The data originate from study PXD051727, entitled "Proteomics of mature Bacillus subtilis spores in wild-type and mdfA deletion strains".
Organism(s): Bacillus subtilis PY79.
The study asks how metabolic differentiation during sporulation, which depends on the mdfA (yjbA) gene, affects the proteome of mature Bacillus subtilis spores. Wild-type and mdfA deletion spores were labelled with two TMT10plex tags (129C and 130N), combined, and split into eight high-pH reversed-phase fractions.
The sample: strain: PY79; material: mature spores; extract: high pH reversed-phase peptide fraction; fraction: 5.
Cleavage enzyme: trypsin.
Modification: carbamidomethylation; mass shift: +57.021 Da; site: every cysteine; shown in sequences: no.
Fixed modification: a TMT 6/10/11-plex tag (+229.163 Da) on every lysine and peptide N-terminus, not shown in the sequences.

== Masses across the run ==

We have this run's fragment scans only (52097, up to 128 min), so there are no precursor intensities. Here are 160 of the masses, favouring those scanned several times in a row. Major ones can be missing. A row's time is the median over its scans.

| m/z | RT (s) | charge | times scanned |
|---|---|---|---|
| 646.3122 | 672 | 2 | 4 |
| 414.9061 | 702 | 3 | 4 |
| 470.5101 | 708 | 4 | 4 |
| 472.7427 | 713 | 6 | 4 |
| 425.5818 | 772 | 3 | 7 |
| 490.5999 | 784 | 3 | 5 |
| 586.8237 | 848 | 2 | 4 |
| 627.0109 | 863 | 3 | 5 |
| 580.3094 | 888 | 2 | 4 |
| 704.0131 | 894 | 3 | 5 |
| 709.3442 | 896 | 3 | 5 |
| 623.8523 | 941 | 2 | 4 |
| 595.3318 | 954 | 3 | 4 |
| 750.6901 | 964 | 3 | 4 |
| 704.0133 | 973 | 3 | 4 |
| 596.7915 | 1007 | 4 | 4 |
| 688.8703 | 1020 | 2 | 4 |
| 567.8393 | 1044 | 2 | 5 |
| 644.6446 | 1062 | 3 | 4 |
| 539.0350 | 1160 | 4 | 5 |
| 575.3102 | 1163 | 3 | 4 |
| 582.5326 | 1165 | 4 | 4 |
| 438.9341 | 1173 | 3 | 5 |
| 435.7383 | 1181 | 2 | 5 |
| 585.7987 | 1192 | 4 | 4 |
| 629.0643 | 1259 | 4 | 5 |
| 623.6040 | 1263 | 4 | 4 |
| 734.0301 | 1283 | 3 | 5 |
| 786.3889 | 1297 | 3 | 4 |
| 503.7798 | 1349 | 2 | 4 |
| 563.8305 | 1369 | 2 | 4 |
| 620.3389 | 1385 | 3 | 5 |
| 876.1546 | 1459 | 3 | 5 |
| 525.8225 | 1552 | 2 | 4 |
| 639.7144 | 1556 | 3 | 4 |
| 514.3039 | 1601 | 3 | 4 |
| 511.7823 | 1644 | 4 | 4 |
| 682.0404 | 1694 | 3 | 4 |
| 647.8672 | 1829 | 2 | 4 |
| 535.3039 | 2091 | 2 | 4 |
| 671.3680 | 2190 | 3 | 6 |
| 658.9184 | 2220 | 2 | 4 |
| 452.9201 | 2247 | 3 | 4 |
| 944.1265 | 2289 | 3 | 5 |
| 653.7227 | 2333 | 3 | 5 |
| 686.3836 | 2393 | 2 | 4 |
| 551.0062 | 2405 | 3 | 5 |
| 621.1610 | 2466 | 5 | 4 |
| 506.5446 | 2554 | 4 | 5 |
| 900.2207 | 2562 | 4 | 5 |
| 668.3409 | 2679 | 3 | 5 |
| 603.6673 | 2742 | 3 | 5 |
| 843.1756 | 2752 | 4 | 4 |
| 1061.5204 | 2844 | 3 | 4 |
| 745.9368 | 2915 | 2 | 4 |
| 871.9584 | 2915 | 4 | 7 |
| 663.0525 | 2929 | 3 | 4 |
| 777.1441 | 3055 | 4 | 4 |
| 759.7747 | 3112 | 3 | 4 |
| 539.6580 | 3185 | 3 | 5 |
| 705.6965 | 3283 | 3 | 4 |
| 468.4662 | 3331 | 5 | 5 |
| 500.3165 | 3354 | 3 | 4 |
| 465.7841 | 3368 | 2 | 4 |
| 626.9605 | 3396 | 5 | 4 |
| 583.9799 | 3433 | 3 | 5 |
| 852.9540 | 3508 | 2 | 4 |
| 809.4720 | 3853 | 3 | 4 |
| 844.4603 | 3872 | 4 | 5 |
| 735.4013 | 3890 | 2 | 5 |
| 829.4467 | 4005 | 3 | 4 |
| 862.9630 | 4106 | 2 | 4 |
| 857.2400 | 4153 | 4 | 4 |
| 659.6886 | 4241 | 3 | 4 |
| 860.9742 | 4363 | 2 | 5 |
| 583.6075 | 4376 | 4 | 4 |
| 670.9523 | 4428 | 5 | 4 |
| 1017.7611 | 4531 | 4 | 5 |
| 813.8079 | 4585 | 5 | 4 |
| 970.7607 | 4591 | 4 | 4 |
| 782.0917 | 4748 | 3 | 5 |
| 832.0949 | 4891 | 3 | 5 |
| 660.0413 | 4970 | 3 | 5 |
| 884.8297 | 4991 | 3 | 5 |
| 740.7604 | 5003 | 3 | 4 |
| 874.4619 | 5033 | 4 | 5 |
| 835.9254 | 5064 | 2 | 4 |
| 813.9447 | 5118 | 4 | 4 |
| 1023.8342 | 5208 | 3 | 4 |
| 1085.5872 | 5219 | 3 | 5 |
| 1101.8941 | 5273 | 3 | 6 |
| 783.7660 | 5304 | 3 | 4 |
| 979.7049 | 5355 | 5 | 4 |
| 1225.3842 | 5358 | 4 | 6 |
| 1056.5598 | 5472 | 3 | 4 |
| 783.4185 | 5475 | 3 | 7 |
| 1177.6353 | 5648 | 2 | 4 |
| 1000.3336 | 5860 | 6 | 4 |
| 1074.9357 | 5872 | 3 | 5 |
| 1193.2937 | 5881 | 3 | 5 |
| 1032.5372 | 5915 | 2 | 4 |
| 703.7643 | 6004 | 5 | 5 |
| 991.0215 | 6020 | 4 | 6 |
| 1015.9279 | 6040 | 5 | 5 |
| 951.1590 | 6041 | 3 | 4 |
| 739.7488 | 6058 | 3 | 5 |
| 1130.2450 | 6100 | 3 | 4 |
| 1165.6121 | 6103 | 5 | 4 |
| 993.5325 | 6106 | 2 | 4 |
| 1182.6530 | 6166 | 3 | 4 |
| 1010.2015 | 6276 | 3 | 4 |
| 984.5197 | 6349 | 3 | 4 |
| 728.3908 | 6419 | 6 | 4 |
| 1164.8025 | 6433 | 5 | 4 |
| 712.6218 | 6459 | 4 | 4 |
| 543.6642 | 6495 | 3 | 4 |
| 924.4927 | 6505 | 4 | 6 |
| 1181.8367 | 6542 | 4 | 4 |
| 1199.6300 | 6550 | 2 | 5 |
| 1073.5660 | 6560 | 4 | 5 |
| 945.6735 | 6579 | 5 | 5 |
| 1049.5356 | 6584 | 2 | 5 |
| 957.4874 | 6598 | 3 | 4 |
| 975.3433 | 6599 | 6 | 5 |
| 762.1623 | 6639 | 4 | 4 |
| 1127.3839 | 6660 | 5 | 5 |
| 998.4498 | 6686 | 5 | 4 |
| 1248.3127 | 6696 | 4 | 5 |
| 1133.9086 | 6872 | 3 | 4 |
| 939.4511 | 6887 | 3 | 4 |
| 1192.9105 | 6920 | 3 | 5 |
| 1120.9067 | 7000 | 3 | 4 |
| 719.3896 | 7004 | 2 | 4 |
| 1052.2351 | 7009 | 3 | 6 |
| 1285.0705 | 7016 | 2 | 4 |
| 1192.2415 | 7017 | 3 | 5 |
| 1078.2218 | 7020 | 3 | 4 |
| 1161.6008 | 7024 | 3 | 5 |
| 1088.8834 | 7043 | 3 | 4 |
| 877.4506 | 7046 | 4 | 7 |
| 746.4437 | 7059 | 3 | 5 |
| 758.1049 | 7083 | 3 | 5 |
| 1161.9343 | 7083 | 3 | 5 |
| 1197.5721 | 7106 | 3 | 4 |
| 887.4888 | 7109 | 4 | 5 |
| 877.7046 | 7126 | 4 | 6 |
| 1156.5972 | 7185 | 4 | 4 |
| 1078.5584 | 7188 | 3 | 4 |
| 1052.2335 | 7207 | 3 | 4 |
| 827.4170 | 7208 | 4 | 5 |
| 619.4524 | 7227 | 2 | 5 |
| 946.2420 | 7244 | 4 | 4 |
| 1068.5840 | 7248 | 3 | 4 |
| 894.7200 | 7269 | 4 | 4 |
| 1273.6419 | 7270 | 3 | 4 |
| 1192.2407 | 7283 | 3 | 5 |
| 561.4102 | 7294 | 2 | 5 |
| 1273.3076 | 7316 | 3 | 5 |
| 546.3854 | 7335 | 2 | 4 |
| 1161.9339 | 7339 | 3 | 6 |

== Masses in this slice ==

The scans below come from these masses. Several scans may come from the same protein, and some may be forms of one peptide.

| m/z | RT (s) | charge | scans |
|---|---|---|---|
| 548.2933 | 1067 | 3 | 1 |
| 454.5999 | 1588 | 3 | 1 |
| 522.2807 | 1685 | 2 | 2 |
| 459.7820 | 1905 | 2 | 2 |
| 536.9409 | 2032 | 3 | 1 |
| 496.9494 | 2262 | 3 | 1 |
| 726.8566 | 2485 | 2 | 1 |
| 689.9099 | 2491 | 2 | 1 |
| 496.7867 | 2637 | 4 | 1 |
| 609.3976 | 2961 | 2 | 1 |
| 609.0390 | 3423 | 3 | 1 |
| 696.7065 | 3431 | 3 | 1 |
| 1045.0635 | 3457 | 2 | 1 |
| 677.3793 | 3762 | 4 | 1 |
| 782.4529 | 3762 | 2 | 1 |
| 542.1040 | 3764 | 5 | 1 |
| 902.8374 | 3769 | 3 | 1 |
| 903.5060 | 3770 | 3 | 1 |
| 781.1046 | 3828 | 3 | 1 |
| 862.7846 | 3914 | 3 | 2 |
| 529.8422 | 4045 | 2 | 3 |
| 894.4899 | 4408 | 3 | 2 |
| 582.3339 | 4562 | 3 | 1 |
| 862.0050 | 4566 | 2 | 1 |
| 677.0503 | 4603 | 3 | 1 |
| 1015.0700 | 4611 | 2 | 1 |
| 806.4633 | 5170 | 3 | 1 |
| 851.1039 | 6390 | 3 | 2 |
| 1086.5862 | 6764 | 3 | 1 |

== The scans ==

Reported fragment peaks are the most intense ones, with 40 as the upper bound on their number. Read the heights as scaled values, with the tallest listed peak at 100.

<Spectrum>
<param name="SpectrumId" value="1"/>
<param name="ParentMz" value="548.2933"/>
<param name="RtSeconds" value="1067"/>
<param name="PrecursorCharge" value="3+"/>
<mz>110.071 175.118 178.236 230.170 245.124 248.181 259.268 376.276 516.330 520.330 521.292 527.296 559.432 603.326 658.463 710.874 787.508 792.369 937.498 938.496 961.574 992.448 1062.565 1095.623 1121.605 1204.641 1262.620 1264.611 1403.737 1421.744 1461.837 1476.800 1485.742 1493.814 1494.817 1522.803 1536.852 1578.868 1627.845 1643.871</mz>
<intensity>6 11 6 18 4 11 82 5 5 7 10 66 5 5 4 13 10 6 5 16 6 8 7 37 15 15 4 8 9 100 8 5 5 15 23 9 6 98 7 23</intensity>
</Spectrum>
Peptide: KAESSCM[Oxidation]ISR
Conf.: fairly high, 90%
Protein: Uncharacterized protein YmaD (ymaD, O31790)
Assigned peaks: 175.118 is y1, 230.170 is intact tag, 245.124 is y2-NH3, 559.432 is a1, 658.463 is b2, 787.508 is b3, 792.369 is y7-CH4SO, 961.574 is b5, 992.448 is y9-CH4SO, 1121.605 is b6, 1204.641 is b7-CH4SO

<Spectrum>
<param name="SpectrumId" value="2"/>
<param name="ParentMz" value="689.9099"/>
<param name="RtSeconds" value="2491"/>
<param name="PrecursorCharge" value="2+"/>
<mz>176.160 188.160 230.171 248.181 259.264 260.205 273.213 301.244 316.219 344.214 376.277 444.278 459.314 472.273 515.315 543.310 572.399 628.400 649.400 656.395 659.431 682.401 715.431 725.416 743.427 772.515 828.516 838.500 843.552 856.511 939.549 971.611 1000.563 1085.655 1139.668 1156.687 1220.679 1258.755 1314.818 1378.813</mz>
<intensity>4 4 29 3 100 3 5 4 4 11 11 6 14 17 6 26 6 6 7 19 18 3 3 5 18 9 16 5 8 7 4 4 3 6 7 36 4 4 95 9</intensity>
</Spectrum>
Peptide: NQAISIM[Oxidation]K
Conf.: high, 99%
Protein: Uncharacterized protein YjcP (yjcP, O31638)
Assigned peaks: 230.171 is intact tag, 316.219 is a1, 344.214 is b1, 376.277 is y1, 444.278 is a2, 459.314 is y2-CH4SO, 472.273 is b2, 515.315 is a3, 543.310 is b3, 572.399 is y3-CH4SO, 628.400 is a4, 656.395 is b4, 659.431 is y4-CH4SO, 715.431 is a5, 725.416 is b5-H2O, 743.427 is b5, 772.515 is y5-CH4SO, 828.516 is a6, 838.500 is b6-H2O, 843.552 is y6-CH4SO, 856.511 is b6, 939.549 is b7-CH4SO, 971.611 is y7-CH4SO, 1378.813 is parent

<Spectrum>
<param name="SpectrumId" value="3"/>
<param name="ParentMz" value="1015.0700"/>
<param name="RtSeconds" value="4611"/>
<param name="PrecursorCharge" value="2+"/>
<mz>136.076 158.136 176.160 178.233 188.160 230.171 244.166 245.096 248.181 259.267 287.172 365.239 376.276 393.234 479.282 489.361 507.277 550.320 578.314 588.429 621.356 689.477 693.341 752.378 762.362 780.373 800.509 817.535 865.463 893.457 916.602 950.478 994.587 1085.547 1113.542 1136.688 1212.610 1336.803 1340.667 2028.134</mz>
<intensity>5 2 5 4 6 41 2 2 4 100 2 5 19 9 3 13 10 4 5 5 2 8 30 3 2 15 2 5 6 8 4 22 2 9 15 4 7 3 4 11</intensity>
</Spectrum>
Peptide: YNADSLGYVQTVLK
Conf.: high, 99%
Protein: Uncharacterized protein YybI (yybI, P37495)
Assigned peaks: 136.076 is imm. Y, 230.171 is intact tag, 365.239 is a1, 376.276 is y1, 393.234 is b1, 479.282 is a2, 489.361 is y2, 507.277 is b2, 550.320 is a3, 578.314 is b3, 588.429 is y3, 689.477 is y4, 693.341 is b4, 752.378 is a5, 762.362 is b5-H2O, 780.373 is b5, 800.509 is y5-NH3, 817.535 is y5, 865.463 is a6, 893.457 is b6, 916.602 is y6, 950.478 is b7, 1085.547 is a8, 1113.542 is b8, 1136.688 is y8, 1212.610 is b9, 1336.803 is y10, 1340.667 is b10

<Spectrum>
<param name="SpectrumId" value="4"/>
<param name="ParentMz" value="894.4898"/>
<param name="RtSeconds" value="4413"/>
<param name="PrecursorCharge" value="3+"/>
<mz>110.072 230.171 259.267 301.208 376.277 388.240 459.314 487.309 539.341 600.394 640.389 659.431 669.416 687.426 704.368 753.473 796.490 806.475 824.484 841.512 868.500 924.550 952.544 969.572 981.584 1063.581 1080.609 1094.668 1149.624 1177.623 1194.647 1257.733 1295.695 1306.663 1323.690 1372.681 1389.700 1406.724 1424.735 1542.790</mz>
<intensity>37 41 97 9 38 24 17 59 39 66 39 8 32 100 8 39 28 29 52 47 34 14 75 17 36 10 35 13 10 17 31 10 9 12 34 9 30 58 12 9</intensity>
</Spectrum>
Peptide: ASVISHQQNETYILDLTYK
Conf.: high, 99%
Protein: Uncharacterized protein YybI (yybI, P37495)
Assigned peaks: 110.072 is imm. H, 230.171 is intact tag, 301.208 is b1, 376.277 is y1, 388.240 is b2, 459.314 is a3, 487.309 is b3, 539.341 is y2, 600.394 is b4, 640.389 is y3, 659.431 is a5, 669.416 is b5-H2O, 687.426 is b5, 753.473 is y4, 796.490 is a6, 806.475 is b6-H2O, 824.484 is b6, 868.500 is y5, 924.550 is a7, 952.544 is b7, 981.584 is y6, 1063.581 is b8-NH3, 1080.609 is b8, 1094.668 is y7, 1177.623 is b9-NH3, 1194.647 is b9, 1257.733 is y8, 1295.695 is a10, 1306.663 is b10-NH3, 1323.690 is b10, 1406.724 is b11-H2O, 1424.735 is b11

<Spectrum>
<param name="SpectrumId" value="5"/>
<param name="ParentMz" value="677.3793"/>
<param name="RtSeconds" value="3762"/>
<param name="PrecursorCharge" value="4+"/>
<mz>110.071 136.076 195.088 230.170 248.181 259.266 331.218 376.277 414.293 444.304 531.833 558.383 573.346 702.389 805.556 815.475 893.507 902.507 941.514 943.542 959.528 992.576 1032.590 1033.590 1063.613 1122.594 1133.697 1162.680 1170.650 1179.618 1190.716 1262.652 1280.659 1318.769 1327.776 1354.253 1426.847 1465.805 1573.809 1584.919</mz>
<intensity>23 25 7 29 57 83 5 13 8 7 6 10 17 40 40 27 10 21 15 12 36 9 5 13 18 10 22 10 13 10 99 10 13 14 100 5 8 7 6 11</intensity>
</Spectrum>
Peptide: ALVDHQVAVVGM[Oxidation]AAAVNPDAGVK
Conf.: fairly high, 90%
Protein: Phosphate-binding protein PstS (pstS, P46338)
Assigned peaks: 110.071 is imm. H, 230.170 is intact tag, 376.277 is y1, 414.293 is b2, 893.507 is b6, 992.576 is b7, 1063.613 is b8, 1162.680 is b9, 1318.769 is b11, 1465.805 is b12

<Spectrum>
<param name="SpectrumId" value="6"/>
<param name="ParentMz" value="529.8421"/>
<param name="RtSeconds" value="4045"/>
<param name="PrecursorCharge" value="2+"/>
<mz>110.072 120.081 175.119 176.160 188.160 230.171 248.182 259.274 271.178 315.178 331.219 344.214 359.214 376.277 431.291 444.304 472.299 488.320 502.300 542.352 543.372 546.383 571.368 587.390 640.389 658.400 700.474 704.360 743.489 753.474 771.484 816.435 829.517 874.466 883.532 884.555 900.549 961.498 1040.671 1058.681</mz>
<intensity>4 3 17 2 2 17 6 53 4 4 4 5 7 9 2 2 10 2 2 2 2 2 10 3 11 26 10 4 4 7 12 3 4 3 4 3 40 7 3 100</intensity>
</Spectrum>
Peptide: ELVSLLR
Conf.: high, 99%
Protein: Electron transfer flavoprotein subunit beta (etfB, P94550)
Assigned peaks: 175.119 is y1, 230.171 is intact tag, 271.178 is y2-NH3, 331.219 is a1, 359.214 is b1, 444.304 is a2, 472.299 is b2, 488.320 is y4, 543.372 is a3, 571.368 is b3, 587.390 is y5, 640.389 is b4-H2O, 658.400 is b4, 700.474 is y6, 743.489 is a5, 753.474 is b5-H2O, 771.484 is b5, 1058.681 is parent

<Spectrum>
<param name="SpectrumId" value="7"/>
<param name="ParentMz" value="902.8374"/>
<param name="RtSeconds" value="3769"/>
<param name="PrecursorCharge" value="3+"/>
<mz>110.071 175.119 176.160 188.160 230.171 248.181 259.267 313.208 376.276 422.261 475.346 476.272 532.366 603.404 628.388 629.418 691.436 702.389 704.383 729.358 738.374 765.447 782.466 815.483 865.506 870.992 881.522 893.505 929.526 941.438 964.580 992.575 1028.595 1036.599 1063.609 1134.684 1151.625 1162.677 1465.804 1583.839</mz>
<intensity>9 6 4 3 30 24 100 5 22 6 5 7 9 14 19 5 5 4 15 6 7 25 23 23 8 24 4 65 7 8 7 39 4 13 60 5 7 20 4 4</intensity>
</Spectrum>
Same neutral mass as scan 5, in a different charge state and at about the same time. Shared peaks include scan 5's b6, b7, b8, b9, b12 and y1.
Peptide: ALVDHQVAVVGM[Oxidation]AAAVNPDAGVK
Conf.: high, 99%
Protein: Phosphate-binding protein PstS (pstS, P46338)
Assigned peaks: 110.071 is imm. H, 230.171 is intact tag, 376.276 is y1, 475.346 is y2, 532.366 is y3, 603.404 is y4, 628.388 is b4, 765.447 is b5, 815.483 is y6, 865.506 is a6, 893.505 is b6, 929.526 is y7, 964.580 is a7, 992.575 is b7, 1028.595 is y8, 1063.609 is b8, 1134.684 is a9, 1162.677 is b9, 1465.804 is b12

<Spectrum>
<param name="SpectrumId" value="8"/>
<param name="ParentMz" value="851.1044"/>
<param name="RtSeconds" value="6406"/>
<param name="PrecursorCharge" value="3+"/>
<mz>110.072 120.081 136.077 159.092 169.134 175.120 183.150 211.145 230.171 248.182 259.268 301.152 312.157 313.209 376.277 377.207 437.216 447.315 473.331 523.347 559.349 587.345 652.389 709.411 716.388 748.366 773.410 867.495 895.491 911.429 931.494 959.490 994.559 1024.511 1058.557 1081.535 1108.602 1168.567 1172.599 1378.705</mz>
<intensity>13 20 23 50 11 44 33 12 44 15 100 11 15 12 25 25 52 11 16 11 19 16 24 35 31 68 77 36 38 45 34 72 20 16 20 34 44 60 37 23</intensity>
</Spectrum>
Peptide: M[Oxidation]PIEGWVNPLSGLYPVDFDR selected as M+1
Conf.: high, 99%
Protein: Uncharacterized protein YybI (yybI, P37495)
Assigned peaks: 120.081 is imm. F, 136.077 is imm. Y, 159.092 is imm. W, 175.120 is y1, 183.150 is int. PI-CO, 211.145 is int. PI, 230.171 is intact tag, 312.157 is int. PVD, 377.207 is b1, 437.216 is y3, 523.347 is b3-CH4SO, 559.349 is a3, 587.345 is b3, 652.389 is b4-CH4SO, 709.411 is b5-CH4SO, 716.388 is b4, 748.366 is y6, 773.410 is b5, 895.491 is b6-CH4SO, 911.429 is y7, 931.494 is a6, 959.490 is b6, 994.559 is b7-CH4SO, 1024.511 is y8, 1058.557 is b7, 1081.535 is y9, 1108.602 is b8-CH4SO, 1168.567 is y10, 1172.599 is b8, 1378.705 is y12

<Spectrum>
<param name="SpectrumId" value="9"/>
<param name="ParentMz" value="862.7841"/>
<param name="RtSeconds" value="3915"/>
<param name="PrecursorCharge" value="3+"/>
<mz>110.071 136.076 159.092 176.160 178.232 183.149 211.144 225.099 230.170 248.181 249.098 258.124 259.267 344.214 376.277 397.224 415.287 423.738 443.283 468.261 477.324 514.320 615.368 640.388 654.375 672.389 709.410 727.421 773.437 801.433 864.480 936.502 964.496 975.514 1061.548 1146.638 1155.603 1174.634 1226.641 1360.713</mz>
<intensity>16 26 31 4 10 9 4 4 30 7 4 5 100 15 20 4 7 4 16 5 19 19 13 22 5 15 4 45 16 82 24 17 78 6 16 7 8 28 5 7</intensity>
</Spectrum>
Peptide: NVATGEYPIWAYQHSYTK
Conf.: high, 99%
Protein: Phosphate-binding protein PstS (pstS, P46338)
Assigned peaks: 110.071 is imm. H, 136.076 is imm. Y, 159.092 is imm. W, 183.149 is int. PI-CO, 211.144 is int. PI, 225.099 is int. HS, 230.170 is intact tag, 258.124 is int. WA, 344.214 is b1, 376.277 is y1, 397.224 is int. PIW, 415.287 is a2, 423.738 is y5-H2O++, 443.283 is b2, 468.261 is int. PIWA, 477.324 is y2, 514.320 is b3, 615.368 is b4, 640.388 is y3, 654.375 is b5-H2O, 672.389 is b5, 709.410 is y4-H2O, 727.421 is y4, 773.437 is a6, 801.433 is b6, 864.480 is y5, 936.502 is a7, 964.496 is b7, 975.514 is y6-NH3, 1061.548 is b8, 1146.638 is a9, 1155.603 is y7, 1174.634 is b9, 1226.641 is y8, 1360.713 is b10

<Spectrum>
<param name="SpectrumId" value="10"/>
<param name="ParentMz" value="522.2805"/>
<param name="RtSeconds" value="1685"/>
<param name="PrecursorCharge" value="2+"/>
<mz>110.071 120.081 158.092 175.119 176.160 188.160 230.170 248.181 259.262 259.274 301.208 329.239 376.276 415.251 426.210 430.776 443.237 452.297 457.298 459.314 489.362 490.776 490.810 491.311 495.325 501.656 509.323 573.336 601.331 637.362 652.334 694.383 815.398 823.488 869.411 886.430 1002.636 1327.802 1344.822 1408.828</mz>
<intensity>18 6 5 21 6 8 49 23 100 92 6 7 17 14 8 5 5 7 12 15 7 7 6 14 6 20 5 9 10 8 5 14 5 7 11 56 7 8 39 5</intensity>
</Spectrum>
Peptide: ANWPGNR
Conf.: fairly high, 90%
Protein: Uncharacterized protein YmaD (ymaD, O31790)
Assigned peaks: 158.092 is y1-NH3, 175.119 is y1, 230.170 is intact tag, 301.208 is b1, 415.251 is b2, 426.210 is y4-NH3, 443.237 is y4, 573.336 is a3, 601.331 is b3

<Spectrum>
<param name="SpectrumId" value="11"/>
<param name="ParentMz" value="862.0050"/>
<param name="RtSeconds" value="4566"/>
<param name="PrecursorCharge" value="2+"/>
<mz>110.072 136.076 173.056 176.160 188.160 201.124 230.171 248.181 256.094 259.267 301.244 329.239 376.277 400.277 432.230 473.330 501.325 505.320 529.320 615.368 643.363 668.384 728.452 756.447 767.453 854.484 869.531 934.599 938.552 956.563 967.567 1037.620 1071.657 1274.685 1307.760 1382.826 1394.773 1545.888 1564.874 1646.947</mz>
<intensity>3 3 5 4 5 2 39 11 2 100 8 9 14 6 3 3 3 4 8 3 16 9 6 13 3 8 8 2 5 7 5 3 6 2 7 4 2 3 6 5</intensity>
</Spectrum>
Peptide: VAENLLSVYEK
Conf.: high, 99%
Protein: Spore coat protein SA (cotSA, P46915)
Assigned peaks: 136.076 is imm. Y, 230.171 is intact tag, 301.244 is a1, 329.239 is b1, 376.277 is y1, 400.277 is b2, 501.325 is a3, 505.320 is y2, 529.320 is b3, 615.368 is a4, 643.363 is b4, 668.384 is y3, 728.452 is a5, 756.447 is b5, 767.453 is y4, 854.484 is y5, 869.531 is b6, 938.552 is b7-H2O, 956.563 is b7, 967.567 is y6, 1037.620 is b8-H2O, 1394.773 is y10

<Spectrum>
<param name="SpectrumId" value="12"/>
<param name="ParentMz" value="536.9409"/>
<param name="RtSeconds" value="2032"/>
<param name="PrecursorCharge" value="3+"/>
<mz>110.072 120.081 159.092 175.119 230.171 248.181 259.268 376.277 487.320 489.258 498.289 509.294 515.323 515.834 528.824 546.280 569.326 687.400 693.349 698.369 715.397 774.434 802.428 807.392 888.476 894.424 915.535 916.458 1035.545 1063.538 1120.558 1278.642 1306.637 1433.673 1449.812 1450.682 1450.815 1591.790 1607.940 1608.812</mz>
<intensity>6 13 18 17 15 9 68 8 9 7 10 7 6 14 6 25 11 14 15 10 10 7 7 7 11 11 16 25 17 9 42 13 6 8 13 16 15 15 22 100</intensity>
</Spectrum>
Peptide: REAESNFGWQR
Conf.: high, 99%
Protein: Spore coat protein SA (cotSA, P46915)
Assigned peaks: 120.081 is imm. F, 159.092 is imm. W, 175.119 is y1, 230.171 is intact tag, 487.320 is a2, 489.258 is y3, 498.289 is b2-NH3, 546.280 is y4, 569.326 is b3-NH3, 687.400 is a4, 693.349 is y5, 698.369 is b4-NH3, 715.397 is b4, 774.434 is a5, 802.428 is b5, 807.392 is y6, 894.424 is y7, 1035.545 is a7, 1063.538 is b7, 1120.558 is b8, 1278.642 is a9, 1306.637 is b9, 1608.812 is parent

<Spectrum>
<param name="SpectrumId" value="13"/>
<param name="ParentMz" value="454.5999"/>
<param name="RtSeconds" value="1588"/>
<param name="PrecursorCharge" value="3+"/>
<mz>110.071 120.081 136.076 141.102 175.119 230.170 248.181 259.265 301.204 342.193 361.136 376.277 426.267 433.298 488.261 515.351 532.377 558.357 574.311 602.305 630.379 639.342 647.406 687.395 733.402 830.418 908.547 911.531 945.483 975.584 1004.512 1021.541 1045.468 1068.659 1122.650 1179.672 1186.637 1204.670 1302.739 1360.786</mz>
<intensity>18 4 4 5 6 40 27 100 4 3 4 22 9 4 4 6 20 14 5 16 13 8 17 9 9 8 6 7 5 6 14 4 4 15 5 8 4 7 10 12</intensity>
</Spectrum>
Peptide: EENLDRK
Conf.: high, 99%
Protein: Ribonuclease Y (rny, O31774)
Assigned peaks: 230.170 is intact tag, 376.277 is y1, 488.261 is b2, 515.351 is y2-NH3, 532.377 is y2, 574.311 is a3, 602.305 is b3, 630.379 is y3-NH3, 647.406 is y3, 830.418 is b5

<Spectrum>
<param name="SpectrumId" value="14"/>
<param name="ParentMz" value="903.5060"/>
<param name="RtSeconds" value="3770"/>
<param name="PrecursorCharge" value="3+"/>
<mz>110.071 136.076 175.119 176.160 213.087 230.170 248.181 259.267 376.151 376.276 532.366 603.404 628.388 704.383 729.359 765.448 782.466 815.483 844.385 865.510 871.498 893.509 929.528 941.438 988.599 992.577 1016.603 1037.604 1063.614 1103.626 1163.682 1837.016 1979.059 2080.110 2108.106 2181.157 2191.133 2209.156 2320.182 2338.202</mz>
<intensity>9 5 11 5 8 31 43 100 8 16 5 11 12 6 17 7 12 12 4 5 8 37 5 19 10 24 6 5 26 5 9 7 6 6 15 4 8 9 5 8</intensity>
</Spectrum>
Peptide: ALVDHQVAVVGM[Oxidation]AAAVNPDAGVK selected as M+2
Conf.: fairly high, 90%
Protein: Phosphate-binding protein PstS (pstS, P46338)
Assigned peaks: 110.071 is imm. H, 230.170 is intact tag, 376.276 is y1, 532.366 is y3, 603.404 is y4, 628.388 is b4, 765.448 is b5, 815.483 is y6, 865.510 is a6, 893.509 is b6, 929.528 is y7, 992.577 is b7, 1063.614 is b8

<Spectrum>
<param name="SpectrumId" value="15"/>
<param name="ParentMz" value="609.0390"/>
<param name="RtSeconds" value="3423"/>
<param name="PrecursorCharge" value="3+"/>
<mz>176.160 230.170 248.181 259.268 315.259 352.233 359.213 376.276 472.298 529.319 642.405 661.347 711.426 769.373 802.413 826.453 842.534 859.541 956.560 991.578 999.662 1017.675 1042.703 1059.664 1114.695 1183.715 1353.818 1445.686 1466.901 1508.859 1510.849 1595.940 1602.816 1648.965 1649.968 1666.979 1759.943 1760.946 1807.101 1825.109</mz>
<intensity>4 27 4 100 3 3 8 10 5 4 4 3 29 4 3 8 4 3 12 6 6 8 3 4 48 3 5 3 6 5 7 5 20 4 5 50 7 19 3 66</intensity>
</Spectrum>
Peptide: unknown

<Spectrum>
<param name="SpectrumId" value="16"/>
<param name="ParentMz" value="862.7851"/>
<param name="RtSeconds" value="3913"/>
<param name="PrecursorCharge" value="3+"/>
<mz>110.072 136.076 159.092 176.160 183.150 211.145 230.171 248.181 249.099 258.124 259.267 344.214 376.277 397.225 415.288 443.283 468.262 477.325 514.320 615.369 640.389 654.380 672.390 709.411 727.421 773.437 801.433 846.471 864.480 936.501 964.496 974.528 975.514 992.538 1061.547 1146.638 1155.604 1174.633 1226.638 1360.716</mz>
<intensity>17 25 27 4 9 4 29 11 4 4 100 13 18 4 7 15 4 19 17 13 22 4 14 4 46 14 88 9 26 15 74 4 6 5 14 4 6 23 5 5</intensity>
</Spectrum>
Same precursor as scan 9 and at about the same time. The peaks in common include scan 9's b10, y1, y2, y3, y4, y5, y7 and y8.
Peptide: NVATGEYPIWAYQHSYTK
Conf.: high, 99%
Protein: Phosphate-binding protein PstS (pstS, P46338)
Assigned peaks: 110.072 is imm. H, 136.076 is imm. Y, 159.092 is imm. W, 183.150 is int. PI-CO, 211.145 is int. PI, 230.171 is intact tag, 258.124 is int. WA, 344.214 is b1, 376.277 is y1, 397.225 is int. PIW, 415.288 is a2, 443.283 is b2, 468.262 is int. PIWA, 477.325 is y2, 514.320 is b3, 615.369 is b4, 640.389 is y3, 654.380 is b5-H2O, 672.390 is b5, 709.411 is y4-H2O, 727.421 is y4, 773.437 is a6, 801.433 is b6, 846.471 is y5-H2O, 864.480 is y5, 936.501 is a7, 964.496 is b7, 974.528 is y6-H2O, 975.514 is y6-NH3, 992.538 is y6, 1061.547 is b8, 1146.638 is a9, 1155.604 is y7, 1174.633 is b9, 1226.638 is y8, 1360.716 is b10

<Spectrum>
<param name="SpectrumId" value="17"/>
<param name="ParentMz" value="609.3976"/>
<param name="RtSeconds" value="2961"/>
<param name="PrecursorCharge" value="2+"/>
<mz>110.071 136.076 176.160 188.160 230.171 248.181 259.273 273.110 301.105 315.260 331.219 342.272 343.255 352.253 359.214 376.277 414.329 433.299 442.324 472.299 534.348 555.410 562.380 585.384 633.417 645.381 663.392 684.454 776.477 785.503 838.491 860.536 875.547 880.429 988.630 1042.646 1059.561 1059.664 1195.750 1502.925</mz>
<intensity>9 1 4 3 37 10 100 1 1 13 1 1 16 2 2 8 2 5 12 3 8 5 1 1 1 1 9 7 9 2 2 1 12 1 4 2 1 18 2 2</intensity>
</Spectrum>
Peptide: IVIETGK
Conf.: high, 99%
Protein: Electron transfer flavoprotein subunit beta (etfB, P94550)
Assigned peaks: 230.171 is intact tag, 315.260 is a1, 343.255 is b1, 376.277 is y1, 414.329 is a2, 433.299 is y2, 442.324 is b2, 534.348 is y3, 555.410 is b3, 645.381 is y4-H2O, 663.392 is y4, 684.454 is b4, 776.477 is y5, 785.503 is b5, 875.547 is y6

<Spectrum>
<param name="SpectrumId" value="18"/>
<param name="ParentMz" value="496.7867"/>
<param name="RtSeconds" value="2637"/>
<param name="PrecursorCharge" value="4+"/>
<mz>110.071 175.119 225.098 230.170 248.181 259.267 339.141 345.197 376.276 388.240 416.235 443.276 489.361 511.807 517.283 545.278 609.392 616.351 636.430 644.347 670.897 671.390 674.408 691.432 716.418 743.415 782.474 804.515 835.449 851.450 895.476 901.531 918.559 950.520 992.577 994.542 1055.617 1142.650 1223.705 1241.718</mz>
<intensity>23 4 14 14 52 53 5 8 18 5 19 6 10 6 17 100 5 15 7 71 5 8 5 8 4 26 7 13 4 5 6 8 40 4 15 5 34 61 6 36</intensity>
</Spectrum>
Peptide: ADDIVVVLPAEAGEK
Conf.: very low, 25%
Protein: DUF961 domain-containing protein (BS49Tn916_00010, A0A0A1MH30), if the peptide is right
Assigned peaks: 230.170 is intact tag, 376.276 is y1, 388.240 is a2, 416.235 is b2, 616.351 is y4-NH3, 644.347 is b4, 670.897 is y11++, 743.415 is b5, 992.577 is parent++

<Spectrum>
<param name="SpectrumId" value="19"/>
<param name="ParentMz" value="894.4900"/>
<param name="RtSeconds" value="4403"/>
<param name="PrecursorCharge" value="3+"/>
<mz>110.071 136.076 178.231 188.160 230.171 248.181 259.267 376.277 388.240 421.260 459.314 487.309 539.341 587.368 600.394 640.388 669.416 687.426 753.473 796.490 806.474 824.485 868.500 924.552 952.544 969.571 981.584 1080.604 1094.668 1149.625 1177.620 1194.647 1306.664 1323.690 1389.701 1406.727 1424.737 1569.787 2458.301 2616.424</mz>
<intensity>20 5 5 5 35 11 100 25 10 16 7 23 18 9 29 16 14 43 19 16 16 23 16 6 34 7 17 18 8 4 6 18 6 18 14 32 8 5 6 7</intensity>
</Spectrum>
The same precursor as scan 4 and at about the same time. The peaks in common include scan 4's b11, y1, y2, y3, y4, y5, y6 and y7.
Peptide: ASVISHQQNETYILDLTYK
Conf.: high, 99%
Protein: Uncharacterized protein YybI (yybI, P37495)
Assigned peaks: 110.071 is imm. H, 136.076 is imm. Y, 230.171 is intact tag, 376.277 is y1, 388.240 is b2, 459.314 is a3, 487.309 is b3, 539.341 is y2, 600.394 is b4, 640.388 is y3, 669.416 is b5-H2O, 687.426 is b5, 753.473 is y4, 796.490 is a6, 806.474 is b6-H2O, 824.485 is b6, 868.500 is y5, 924.552 is a7, 952.544 is b7, 981.584 is y6, 1080.604 is b8, 1094.668 is y7, 1177.620 is b9-NH3, 1194.647 is b9, 1306.664 is b10-NH3, 1323.690 is b10, 1406.727 is b11-H2O, 1424.737 is b11, 1569.787 is b12-H2O

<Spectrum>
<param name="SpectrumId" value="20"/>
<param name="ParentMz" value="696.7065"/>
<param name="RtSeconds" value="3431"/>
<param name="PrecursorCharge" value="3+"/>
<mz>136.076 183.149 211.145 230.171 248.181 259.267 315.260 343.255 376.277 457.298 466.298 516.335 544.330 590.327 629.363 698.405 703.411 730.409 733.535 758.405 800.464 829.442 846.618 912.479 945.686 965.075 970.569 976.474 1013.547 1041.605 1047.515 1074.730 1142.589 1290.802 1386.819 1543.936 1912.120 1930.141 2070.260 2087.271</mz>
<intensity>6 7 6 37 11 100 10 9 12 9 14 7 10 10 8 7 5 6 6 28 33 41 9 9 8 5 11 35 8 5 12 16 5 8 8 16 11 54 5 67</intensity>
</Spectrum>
Peptide: VHYEAM[Oxidation]AAGLPIITSNR
Conf.: high, 99%
Protein: Spore coat protein SA (cotSA, P46915)
Assigned peaks: 136.076 is imm. Y, 230.171 is intact tag, 466.298 is b2, 590.327 is y5, 629.363 is b3, 703.411 is y6, 730.409 is a4, 758.405 is b4, 800.464 is y7, 829.442 is b5, 912.479 is b6-CH4SO, 970.569 is y9, 976.474 is b6, 1041.605 is y10, 1047.515 is b7
Looks chimeric with: INSPGVTDEVLKK [z=3] - 376.277 is y1, 457.298 is b2, 544.330 is b3, 698.405 is b5, 733.535 is y2, 846.618 is y3, 945.686 is y4, 1013.547 is b8, 1074.730 is y5, 1142.589 is b9, 1290.802 is y7

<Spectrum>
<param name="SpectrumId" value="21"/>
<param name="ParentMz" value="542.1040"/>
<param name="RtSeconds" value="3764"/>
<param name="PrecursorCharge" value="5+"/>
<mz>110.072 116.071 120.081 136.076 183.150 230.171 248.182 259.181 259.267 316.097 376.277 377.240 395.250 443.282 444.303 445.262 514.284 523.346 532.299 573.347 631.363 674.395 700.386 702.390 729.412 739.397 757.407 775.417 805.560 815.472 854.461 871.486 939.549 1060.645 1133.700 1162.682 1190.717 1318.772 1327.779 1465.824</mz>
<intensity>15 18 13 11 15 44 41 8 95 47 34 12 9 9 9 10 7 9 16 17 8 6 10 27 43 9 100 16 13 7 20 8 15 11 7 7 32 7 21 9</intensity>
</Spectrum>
Same neutral mass as scan 5, in a different charge state and at about the same time. The peaks in common include that scan's b9, b11, b12 and y1.
Peptide: ALVDHQVAVVGM[Oxidation]AAAVNPDAGVK
Conf.: fairly high, 90%
Protein: Phosphate-binding protein PstS (pstS, P46338)
Assigned peaks: 110.072 is imm. H, 230.171 is intact tag, 376.277 is y1, 532.299 is b8++, 815.472 is y6, 1162.682 is b9, 1318.772 is b11, 1465.824 is b12

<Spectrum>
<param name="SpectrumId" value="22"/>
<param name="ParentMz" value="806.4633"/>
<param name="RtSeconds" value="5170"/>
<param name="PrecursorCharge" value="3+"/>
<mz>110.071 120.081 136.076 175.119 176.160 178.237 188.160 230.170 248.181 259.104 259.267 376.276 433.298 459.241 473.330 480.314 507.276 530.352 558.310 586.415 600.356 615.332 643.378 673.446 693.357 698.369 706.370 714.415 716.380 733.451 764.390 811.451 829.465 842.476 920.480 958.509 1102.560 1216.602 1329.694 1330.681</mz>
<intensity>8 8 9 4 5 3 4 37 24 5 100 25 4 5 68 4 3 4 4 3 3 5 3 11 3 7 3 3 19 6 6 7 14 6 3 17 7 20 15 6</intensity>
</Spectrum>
Peptide: NDVGTIESGNLITSISIPK selected as M+1
Conf.: high, 99%
Protein: Uncharacterized protein YmaD (ymaD, O31790)
Assigned peaks: 230.170 is intact tag, 259.104 is int. SGN, 376.276 is y1, 459.241 is b2, 473.330 is y2, 558.310 is b3, 586.415 is y3, 615.332 is b4, 673.446 is y4, 698.369 is b5-H2O, 716.380 is b5, 811.451 is b6-H2O, 829.465 is b6, 958.509 is b7, 1102.560 is b9, 1216.602 is b10, 1329.694 is b11

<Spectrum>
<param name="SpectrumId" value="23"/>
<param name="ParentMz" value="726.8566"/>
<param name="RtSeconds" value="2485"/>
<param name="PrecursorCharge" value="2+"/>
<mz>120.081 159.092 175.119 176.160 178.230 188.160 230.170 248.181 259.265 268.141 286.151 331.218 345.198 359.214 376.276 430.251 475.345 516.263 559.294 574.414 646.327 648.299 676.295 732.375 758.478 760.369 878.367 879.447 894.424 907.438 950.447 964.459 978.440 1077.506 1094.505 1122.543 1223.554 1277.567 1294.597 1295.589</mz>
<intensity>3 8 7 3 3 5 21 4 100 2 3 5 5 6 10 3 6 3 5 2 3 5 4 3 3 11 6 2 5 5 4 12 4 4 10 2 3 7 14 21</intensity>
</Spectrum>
Relative to scan 12, the neutral mass is about 156.10 Da lighter. Recurring here: that scan's y1 and y7. Shifted by that mass: that scan's b4 to 559.294 (b3 here), b5 to 646.327 (b4 here), b7 to 907.438 (b6 here), b8 to 964.459 (b7 here).
Peptide: EAESNFGWQR
Conf.: high, 99%
Protein: Spore coat protein SA (cotSA, P46915)
Assigned peaks: 120.081 is imm. F, 159.092 is imm. W, 175.119 is y1, 230.170 is intact tag, 286.151 is y2-NH3, 331.218 is a1, 359.214 is b1, 430.251 is b2, 559.294 is b3, 646.327 is b4, 732.375 is a5, 760.369 is b5, 879.447 is a6, 894.424 is y7, 907.438 is b6, 964.459 is b7, 1094.505 is y9

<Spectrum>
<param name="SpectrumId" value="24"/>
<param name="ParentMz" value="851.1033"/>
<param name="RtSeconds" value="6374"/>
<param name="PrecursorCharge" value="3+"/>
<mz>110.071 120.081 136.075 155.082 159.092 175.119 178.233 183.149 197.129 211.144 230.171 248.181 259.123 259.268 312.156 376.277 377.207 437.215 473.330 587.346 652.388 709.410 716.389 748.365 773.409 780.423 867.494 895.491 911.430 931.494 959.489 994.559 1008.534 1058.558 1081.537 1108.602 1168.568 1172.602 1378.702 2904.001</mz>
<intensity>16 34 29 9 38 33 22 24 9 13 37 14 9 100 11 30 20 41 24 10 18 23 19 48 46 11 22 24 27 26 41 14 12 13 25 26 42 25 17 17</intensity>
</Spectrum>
Peptide: M[Oxidation]PIEGWVNPLSGLYPVDFDR selected as M+1
Conf.: high, 99%
Protein: Uncharacterized protein YybI (yybI, P37495)
Assigned peaks: 120.081 is imm. F, 136.075 is imm. Y, 159.092 is imm. W, 175.119 is y1, 183.149 is int. PI-CO, 197.129 is int. PV, 211.144 is int. PI, 230.171 is intact tag, 312.156 is int. PVD, 377.207 is b1, 437.215 is y3, 587.346 is b3, 652.388 is b4-CH4SO, 709.410 is b5-CH4SO, 716.389 is b4, 748.365 is y6, 773.409 is b5, 895.491 is b6-CH4SO, 911.430 is y7, 931.494 is a6, 959.489 is b6, 994.559 is b7-CH4SO, 1058.558 is b7, 1081.537 is y9, 1108.602 is b8-CH4SO, 1168.568 is y10, 1172.602 is b8, 1378.702 is y12

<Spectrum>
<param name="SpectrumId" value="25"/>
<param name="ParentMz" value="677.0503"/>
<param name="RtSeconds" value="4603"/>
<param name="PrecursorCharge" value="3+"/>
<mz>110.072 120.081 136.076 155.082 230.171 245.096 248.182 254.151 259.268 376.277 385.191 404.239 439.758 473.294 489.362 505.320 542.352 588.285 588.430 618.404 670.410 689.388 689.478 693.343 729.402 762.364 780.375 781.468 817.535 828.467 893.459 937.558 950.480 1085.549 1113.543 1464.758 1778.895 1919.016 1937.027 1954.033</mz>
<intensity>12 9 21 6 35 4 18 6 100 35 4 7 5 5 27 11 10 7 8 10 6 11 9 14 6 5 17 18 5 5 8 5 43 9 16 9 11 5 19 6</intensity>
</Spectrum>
The same neutral mass as scan 3, at another charge and at about the same time. The peaks in common include that scan's b6, b7, b8, y1, y2, y3, y4 and y5.
Peptide: YNADSLGYVQTVLK
Conf.: high, 99%
Protein: Uncharacterized protein YybI (yybI, P37495)
Assigned peaks: 136.076 is imm. Y, 230.171 is intact tag, 376.277 is y1, 489.362 is y2, 588.430 is y3, 689.478 is y4, 693.343 is b4, 762.364 is b5-H2O, 780.375 is b5, 817.535 is y5, 893.459 is b6, 950.480 is b7, 1085.549 is a8, 1113.543 is b8

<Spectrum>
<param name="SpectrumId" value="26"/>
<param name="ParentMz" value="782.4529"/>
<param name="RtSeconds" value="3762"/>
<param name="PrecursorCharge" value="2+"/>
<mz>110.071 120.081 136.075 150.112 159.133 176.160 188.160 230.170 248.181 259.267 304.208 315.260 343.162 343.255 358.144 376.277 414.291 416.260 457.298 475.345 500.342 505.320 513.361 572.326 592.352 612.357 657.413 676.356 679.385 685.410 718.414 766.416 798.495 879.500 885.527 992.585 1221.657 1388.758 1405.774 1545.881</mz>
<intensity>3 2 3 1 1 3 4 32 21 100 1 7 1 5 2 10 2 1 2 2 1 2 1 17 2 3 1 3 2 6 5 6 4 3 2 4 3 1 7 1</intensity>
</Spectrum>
Peptide: INDLLSSSEK
Conf.: high, 99%
Protein: Spore coat protein SA (cotSA, P46915)
Assigned peaks: 230.170 is intact tag, 315.260 is a1, 343.162 is int. NDL, 343.255 is b1, 376.277 is y1, 457.298 is b2, 505.320 is y2, 572.326 is b3, 592.352 is y3, 657.413 is a4, 679.385 is y4, 685.410 is b4, 766.416 is y5, 798.495 is b5, 879.500 is y6, 885.527 is b6, 992.585 is y7, 1221.657 is y9

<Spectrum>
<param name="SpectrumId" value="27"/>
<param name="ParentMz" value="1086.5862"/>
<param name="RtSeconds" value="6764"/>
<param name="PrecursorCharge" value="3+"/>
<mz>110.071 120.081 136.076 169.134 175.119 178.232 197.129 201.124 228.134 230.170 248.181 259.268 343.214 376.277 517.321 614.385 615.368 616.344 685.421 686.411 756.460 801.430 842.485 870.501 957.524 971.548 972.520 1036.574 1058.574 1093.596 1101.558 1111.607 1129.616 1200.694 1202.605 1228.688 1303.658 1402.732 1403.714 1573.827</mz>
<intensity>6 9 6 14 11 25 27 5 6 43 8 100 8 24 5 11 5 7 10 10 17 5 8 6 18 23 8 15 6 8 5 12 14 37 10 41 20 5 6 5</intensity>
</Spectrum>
Peptide: not identified

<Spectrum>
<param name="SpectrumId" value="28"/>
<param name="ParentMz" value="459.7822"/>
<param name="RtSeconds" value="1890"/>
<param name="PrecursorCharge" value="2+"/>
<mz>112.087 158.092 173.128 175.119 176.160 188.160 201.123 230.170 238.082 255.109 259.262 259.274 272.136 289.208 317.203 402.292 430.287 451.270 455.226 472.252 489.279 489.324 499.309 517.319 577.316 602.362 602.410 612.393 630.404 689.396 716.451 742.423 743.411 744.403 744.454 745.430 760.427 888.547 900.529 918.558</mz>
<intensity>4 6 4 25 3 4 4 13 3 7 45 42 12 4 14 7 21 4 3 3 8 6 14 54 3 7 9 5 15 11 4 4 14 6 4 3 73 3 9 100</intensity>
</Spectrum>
Peptide: SILSGGR
Conf.: very low, 35%
Runners-up: SISLGGR (very low, 10%)
The order of two neighbouring residues is in doubt.
Protein: PBSX family phage terminase large subunit (P5633_21705, A0AAX3RPT6), if the peptide is right
Assigned peaks for the first candidate: 112.087 is imm. R-NH3, 158.092 is y1-NH3, 175.119 is y1, 230.170 is intact tag, 272.136 is y3-NH3, 289.208 is a1, 317.203 is b1, 402.292 is a2, 430.287 is b2, 451.270 is parent-NH3++, 472.252 is y5-NH3, 489.279 is y5, 602.362 is y6, 602.410 is a4, 612.393 is b4-H2O, 630.404 is b4, 716.451 is a6, 744.454 is b6, 918.558 is parent

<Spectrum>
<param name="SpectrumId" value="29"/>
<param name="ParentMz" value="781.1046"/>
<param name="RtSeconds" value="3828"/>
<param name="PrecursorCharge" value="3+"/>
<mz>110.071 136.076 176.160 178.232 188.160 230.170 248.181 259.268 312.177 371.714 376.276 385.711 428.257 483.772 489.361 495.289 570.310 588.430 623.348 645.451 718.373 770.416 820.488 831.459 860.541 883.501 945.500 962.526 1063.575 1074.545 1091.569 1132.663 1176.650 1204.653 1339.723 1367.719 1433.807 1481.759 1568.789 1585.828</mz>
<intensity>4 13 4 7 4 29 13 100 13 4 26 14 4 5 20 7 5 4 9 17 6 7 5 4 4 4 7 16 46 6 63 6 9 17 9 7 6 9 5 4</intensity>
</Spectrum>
Peptide: GREYLNEIYNSQGVLK
Conf.: high, 99%
Protein: Uncharacterized protein YybI (yybI, P37495)
Assigned peaks: 136.076 is imm. Y, 230.170 is intact tag, 376.276 is y1, 489.361 is y2, 588.430 is y3, 645.451 is y4, 718.373 is b4-NH3, 831.459 is b5-NH3, 860.541 is y6, 945.500 is b6-NH3, 962.526 is b6, 1063.575 is a7, 1074.545 is b7-NH3, 1091.569 is b7, 1204.653 is b8, 1339.723 is a9, 1367.719 is b9, 1481.759 is b10, 1568.789 is b11

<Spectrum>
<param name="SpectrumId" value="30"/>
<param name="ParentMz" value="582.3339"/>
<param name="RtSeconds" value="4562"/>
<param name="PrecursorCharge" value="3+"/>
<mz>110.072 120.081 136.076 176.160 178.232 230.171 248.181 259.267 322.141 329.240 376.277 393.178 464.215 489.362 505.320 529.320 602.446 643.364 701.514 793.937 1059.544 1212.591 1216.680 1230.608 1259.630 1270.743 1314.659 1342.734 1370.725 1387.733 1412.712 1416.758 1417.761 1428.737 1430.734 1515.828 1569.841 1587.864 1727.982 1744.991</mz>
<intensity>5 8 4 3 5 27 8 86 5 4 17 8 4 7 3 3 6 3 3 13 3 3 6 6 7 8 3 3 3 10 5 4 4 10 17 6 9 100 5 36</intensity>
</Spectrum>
Peptide: VAENLLSVYEK, carrying a sodium ion in place of a proton (+21.982 Da) at an undetermined site
Conf.: very low, 25%
Protein: Spore coat protein SA (cotSA, P46915), if the peptide is right
Assigned peaks: 136.076 is imm. Y, 230.171 is intact tag, 329.240 is b1, 376.277 is y1, 529.320 is b3, 643.364 is b4, 1216.680 is y8, 1416.758 is y10, 1417.761 is y10 M+1, 1744.991 is parent

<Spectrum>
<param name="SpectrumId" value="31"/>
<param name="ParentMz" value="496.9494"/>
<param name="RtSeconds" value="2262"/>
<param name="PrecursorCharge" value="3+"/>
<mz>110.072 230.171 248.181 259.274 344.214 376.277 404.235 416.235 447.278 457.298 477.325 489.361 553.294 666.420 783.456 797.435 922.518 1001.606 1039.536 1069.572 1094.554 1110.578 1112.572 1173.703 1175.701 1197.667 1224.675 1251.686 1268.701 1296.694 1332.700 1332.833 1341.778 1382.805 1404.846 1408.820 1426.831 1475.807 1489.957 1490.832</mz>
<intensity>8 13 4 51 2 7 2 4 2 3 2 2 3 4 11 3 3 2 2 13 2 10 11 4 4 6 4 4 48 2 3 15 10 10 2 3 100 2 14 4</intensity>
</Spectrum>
Peptide: ADHHFYLK
Conf.: fairly high, 90%
Protein: Uncharacterized protein YmaD (ymaD, O31790)
Assigned peaks: 110.072 is imm. H, 230.171 is intact tag, 376.277 is y1, 416.235 is b2, 489.361 is y2, 553.294 is b3

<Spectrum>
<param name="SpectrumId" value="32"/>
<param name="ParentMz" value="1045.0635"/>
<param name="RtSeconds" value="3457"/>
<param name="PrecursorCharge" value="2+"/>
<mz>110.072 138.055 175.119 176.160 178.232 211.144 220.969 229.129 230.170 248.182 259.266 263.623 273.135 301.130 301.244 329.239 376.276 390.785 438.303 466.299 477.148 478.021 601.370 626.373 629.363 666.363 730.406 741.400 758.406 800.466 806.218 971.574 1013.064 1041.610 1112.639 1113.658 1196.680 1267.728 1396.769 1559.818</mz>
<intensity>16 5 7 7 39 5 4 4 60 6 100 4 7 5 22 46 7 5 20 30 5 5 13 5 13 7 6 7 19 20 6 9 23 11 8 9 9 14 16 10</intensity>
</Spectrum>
Peptide: VHYEAM[Oxidation]AAGLPIITSNR selected as M+1
Conf.: high, 99%
Protein: Spore coat protein SA (cotSA, P46915)
Assigned peaks: 110.072 is imm. H, 175.119 is y1, 230.170 is intact tag, 301.244 is a1, 329.239 is b1, 438.303 is a2, 466.299 is b2, 601.370 is a3, 629.363 is b3, 730.406 is a4, 758.406 is b4, 800.466 is y7, 1041.610 is y10, 1112.639 is y11

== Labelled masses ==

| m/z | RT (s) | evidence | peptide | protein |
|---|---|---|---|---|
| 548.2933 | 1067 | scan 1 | KAESSCM[Oxidation]ISR | ymaD |
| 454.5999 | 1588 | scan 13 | EENLDRK | rny |
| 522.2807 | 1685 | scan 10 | ANWPGNR | ymaD |
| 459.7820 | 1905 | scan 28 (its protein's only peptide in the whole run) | SILSGGR (only a guess) | PBSX family phage terminase large subunit (A0AAX3RPT6), if the peptide is right (rests on one peptide) |
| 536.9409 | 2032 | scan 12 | REAESNFGWQR | cotSA |
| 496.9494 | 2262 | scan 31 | ADHHFYLK | ymaD |
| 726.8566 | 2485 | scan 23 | EAESNFGWQR | cotSA |
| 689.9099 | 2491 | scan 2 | NQAISIM[Oxidation]K | yjcP |
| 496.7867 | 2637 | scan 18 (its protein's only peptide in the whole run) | ADDIVVVLPAEAGEK (only a guess) | DUF961 domain-containing protein (A0A0A1MH30), if the peptide is right (rests on one peptide) |
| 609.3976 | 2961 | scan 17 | IVIETGK | etfB |
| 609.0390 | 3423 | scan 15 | not assigned | - |
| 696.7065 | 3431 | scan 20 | VHYEAM[Oxidation]AAGLPIITSNR | cotSA |
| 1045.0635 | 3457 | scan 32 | VHYEAM[Oxidation]AAGLPIITSNR selected as M+1 | cotSA |
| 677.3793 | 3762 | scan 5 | ALVDHQVAVVGM[Oxidation]AAAVNPDAGVK | pstS |
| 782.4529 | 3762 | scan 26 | INDLLSSSEK | cotSA |
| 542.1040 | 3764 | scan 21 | ALVDHQVAVVGM[Oxidation]AAAVNPDAGVK | pstS |
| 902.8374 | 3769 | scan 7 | ALVDHQVAVVGM[Oxidation]AAAVNPDAGVK | pstS |
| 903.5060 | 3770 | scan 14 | ALVDHQVAVVGM[Oxidation]AAAVNPDAGVK selected as M+2 | pstS |
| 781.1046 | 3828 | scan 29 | GREYLNEIYNSQGVLK | yybI |
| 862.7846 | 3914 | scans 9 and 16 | NVATGEYPIWAYQHSYTK | pstS |
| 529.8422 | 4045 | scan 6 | ELVSLLR | etfB |
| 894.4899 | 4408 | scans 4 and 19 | ASVISHQQNETYILDLTYK | yybI |
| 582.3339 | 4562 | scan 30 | VAENLLSVYEK with a sodium ion in place of a proton (+21.982 Da) (unlocalised) (only a guess) | cotSA, if the peptide is right |
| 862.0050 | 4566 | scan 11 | VAENLLSVYEK | cotSA |
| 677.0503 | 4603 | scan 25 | YNADSLGYVQTVLK | yybI |
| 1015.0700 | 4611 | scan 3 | YNADSLGYVQTVLK | yybI |
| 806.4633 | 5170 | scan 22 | NDVGTIESGNLITSISIPK selected as M+1 | ymaD |
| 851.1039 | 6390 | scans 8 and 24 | M[Oxidation]PIEGWVNPLSGLYPVDFDR selected as M+1 | yybI |
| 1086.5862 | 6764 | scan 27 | not assigned | - |

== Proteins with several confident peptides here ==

- Scans 1, 10, 22 and 31: 4 peptides of Uncharacterized protein YmaD (ymaD, O31790). These scans cover residues 2-35 and 122-131 of its 150 residues.
- Scans 3, 4, 8, 19, 24, 25 and 29: 4 peptides of Uncharacterized protein YybI (yybI, P37495). These scans cover residues 158-212 and 228-241 of its 262 residues.
- Scans 5, 7, 9, 14, 16 and 21: 2 peptides of Phosphate-binding protein PstS (pstS, P46338). These scans cover residues 112-134 and 237-254 of its 300 residues.
- Scans 6 and 17: 2 peptides of Electron transfer flavoprotein subunit beta (etfB, P94550). These scans cover residues 17-23 and 245-251 of its 257 residues.
- Scans 11, 12, 20, 23, 26 and 32: 5 peptides of Spore coat protein SA (cotSA, P46915). These scans cover residues 290-306, 335-344 and 354-375 of its 377 residues. Scan 30 may belong here too.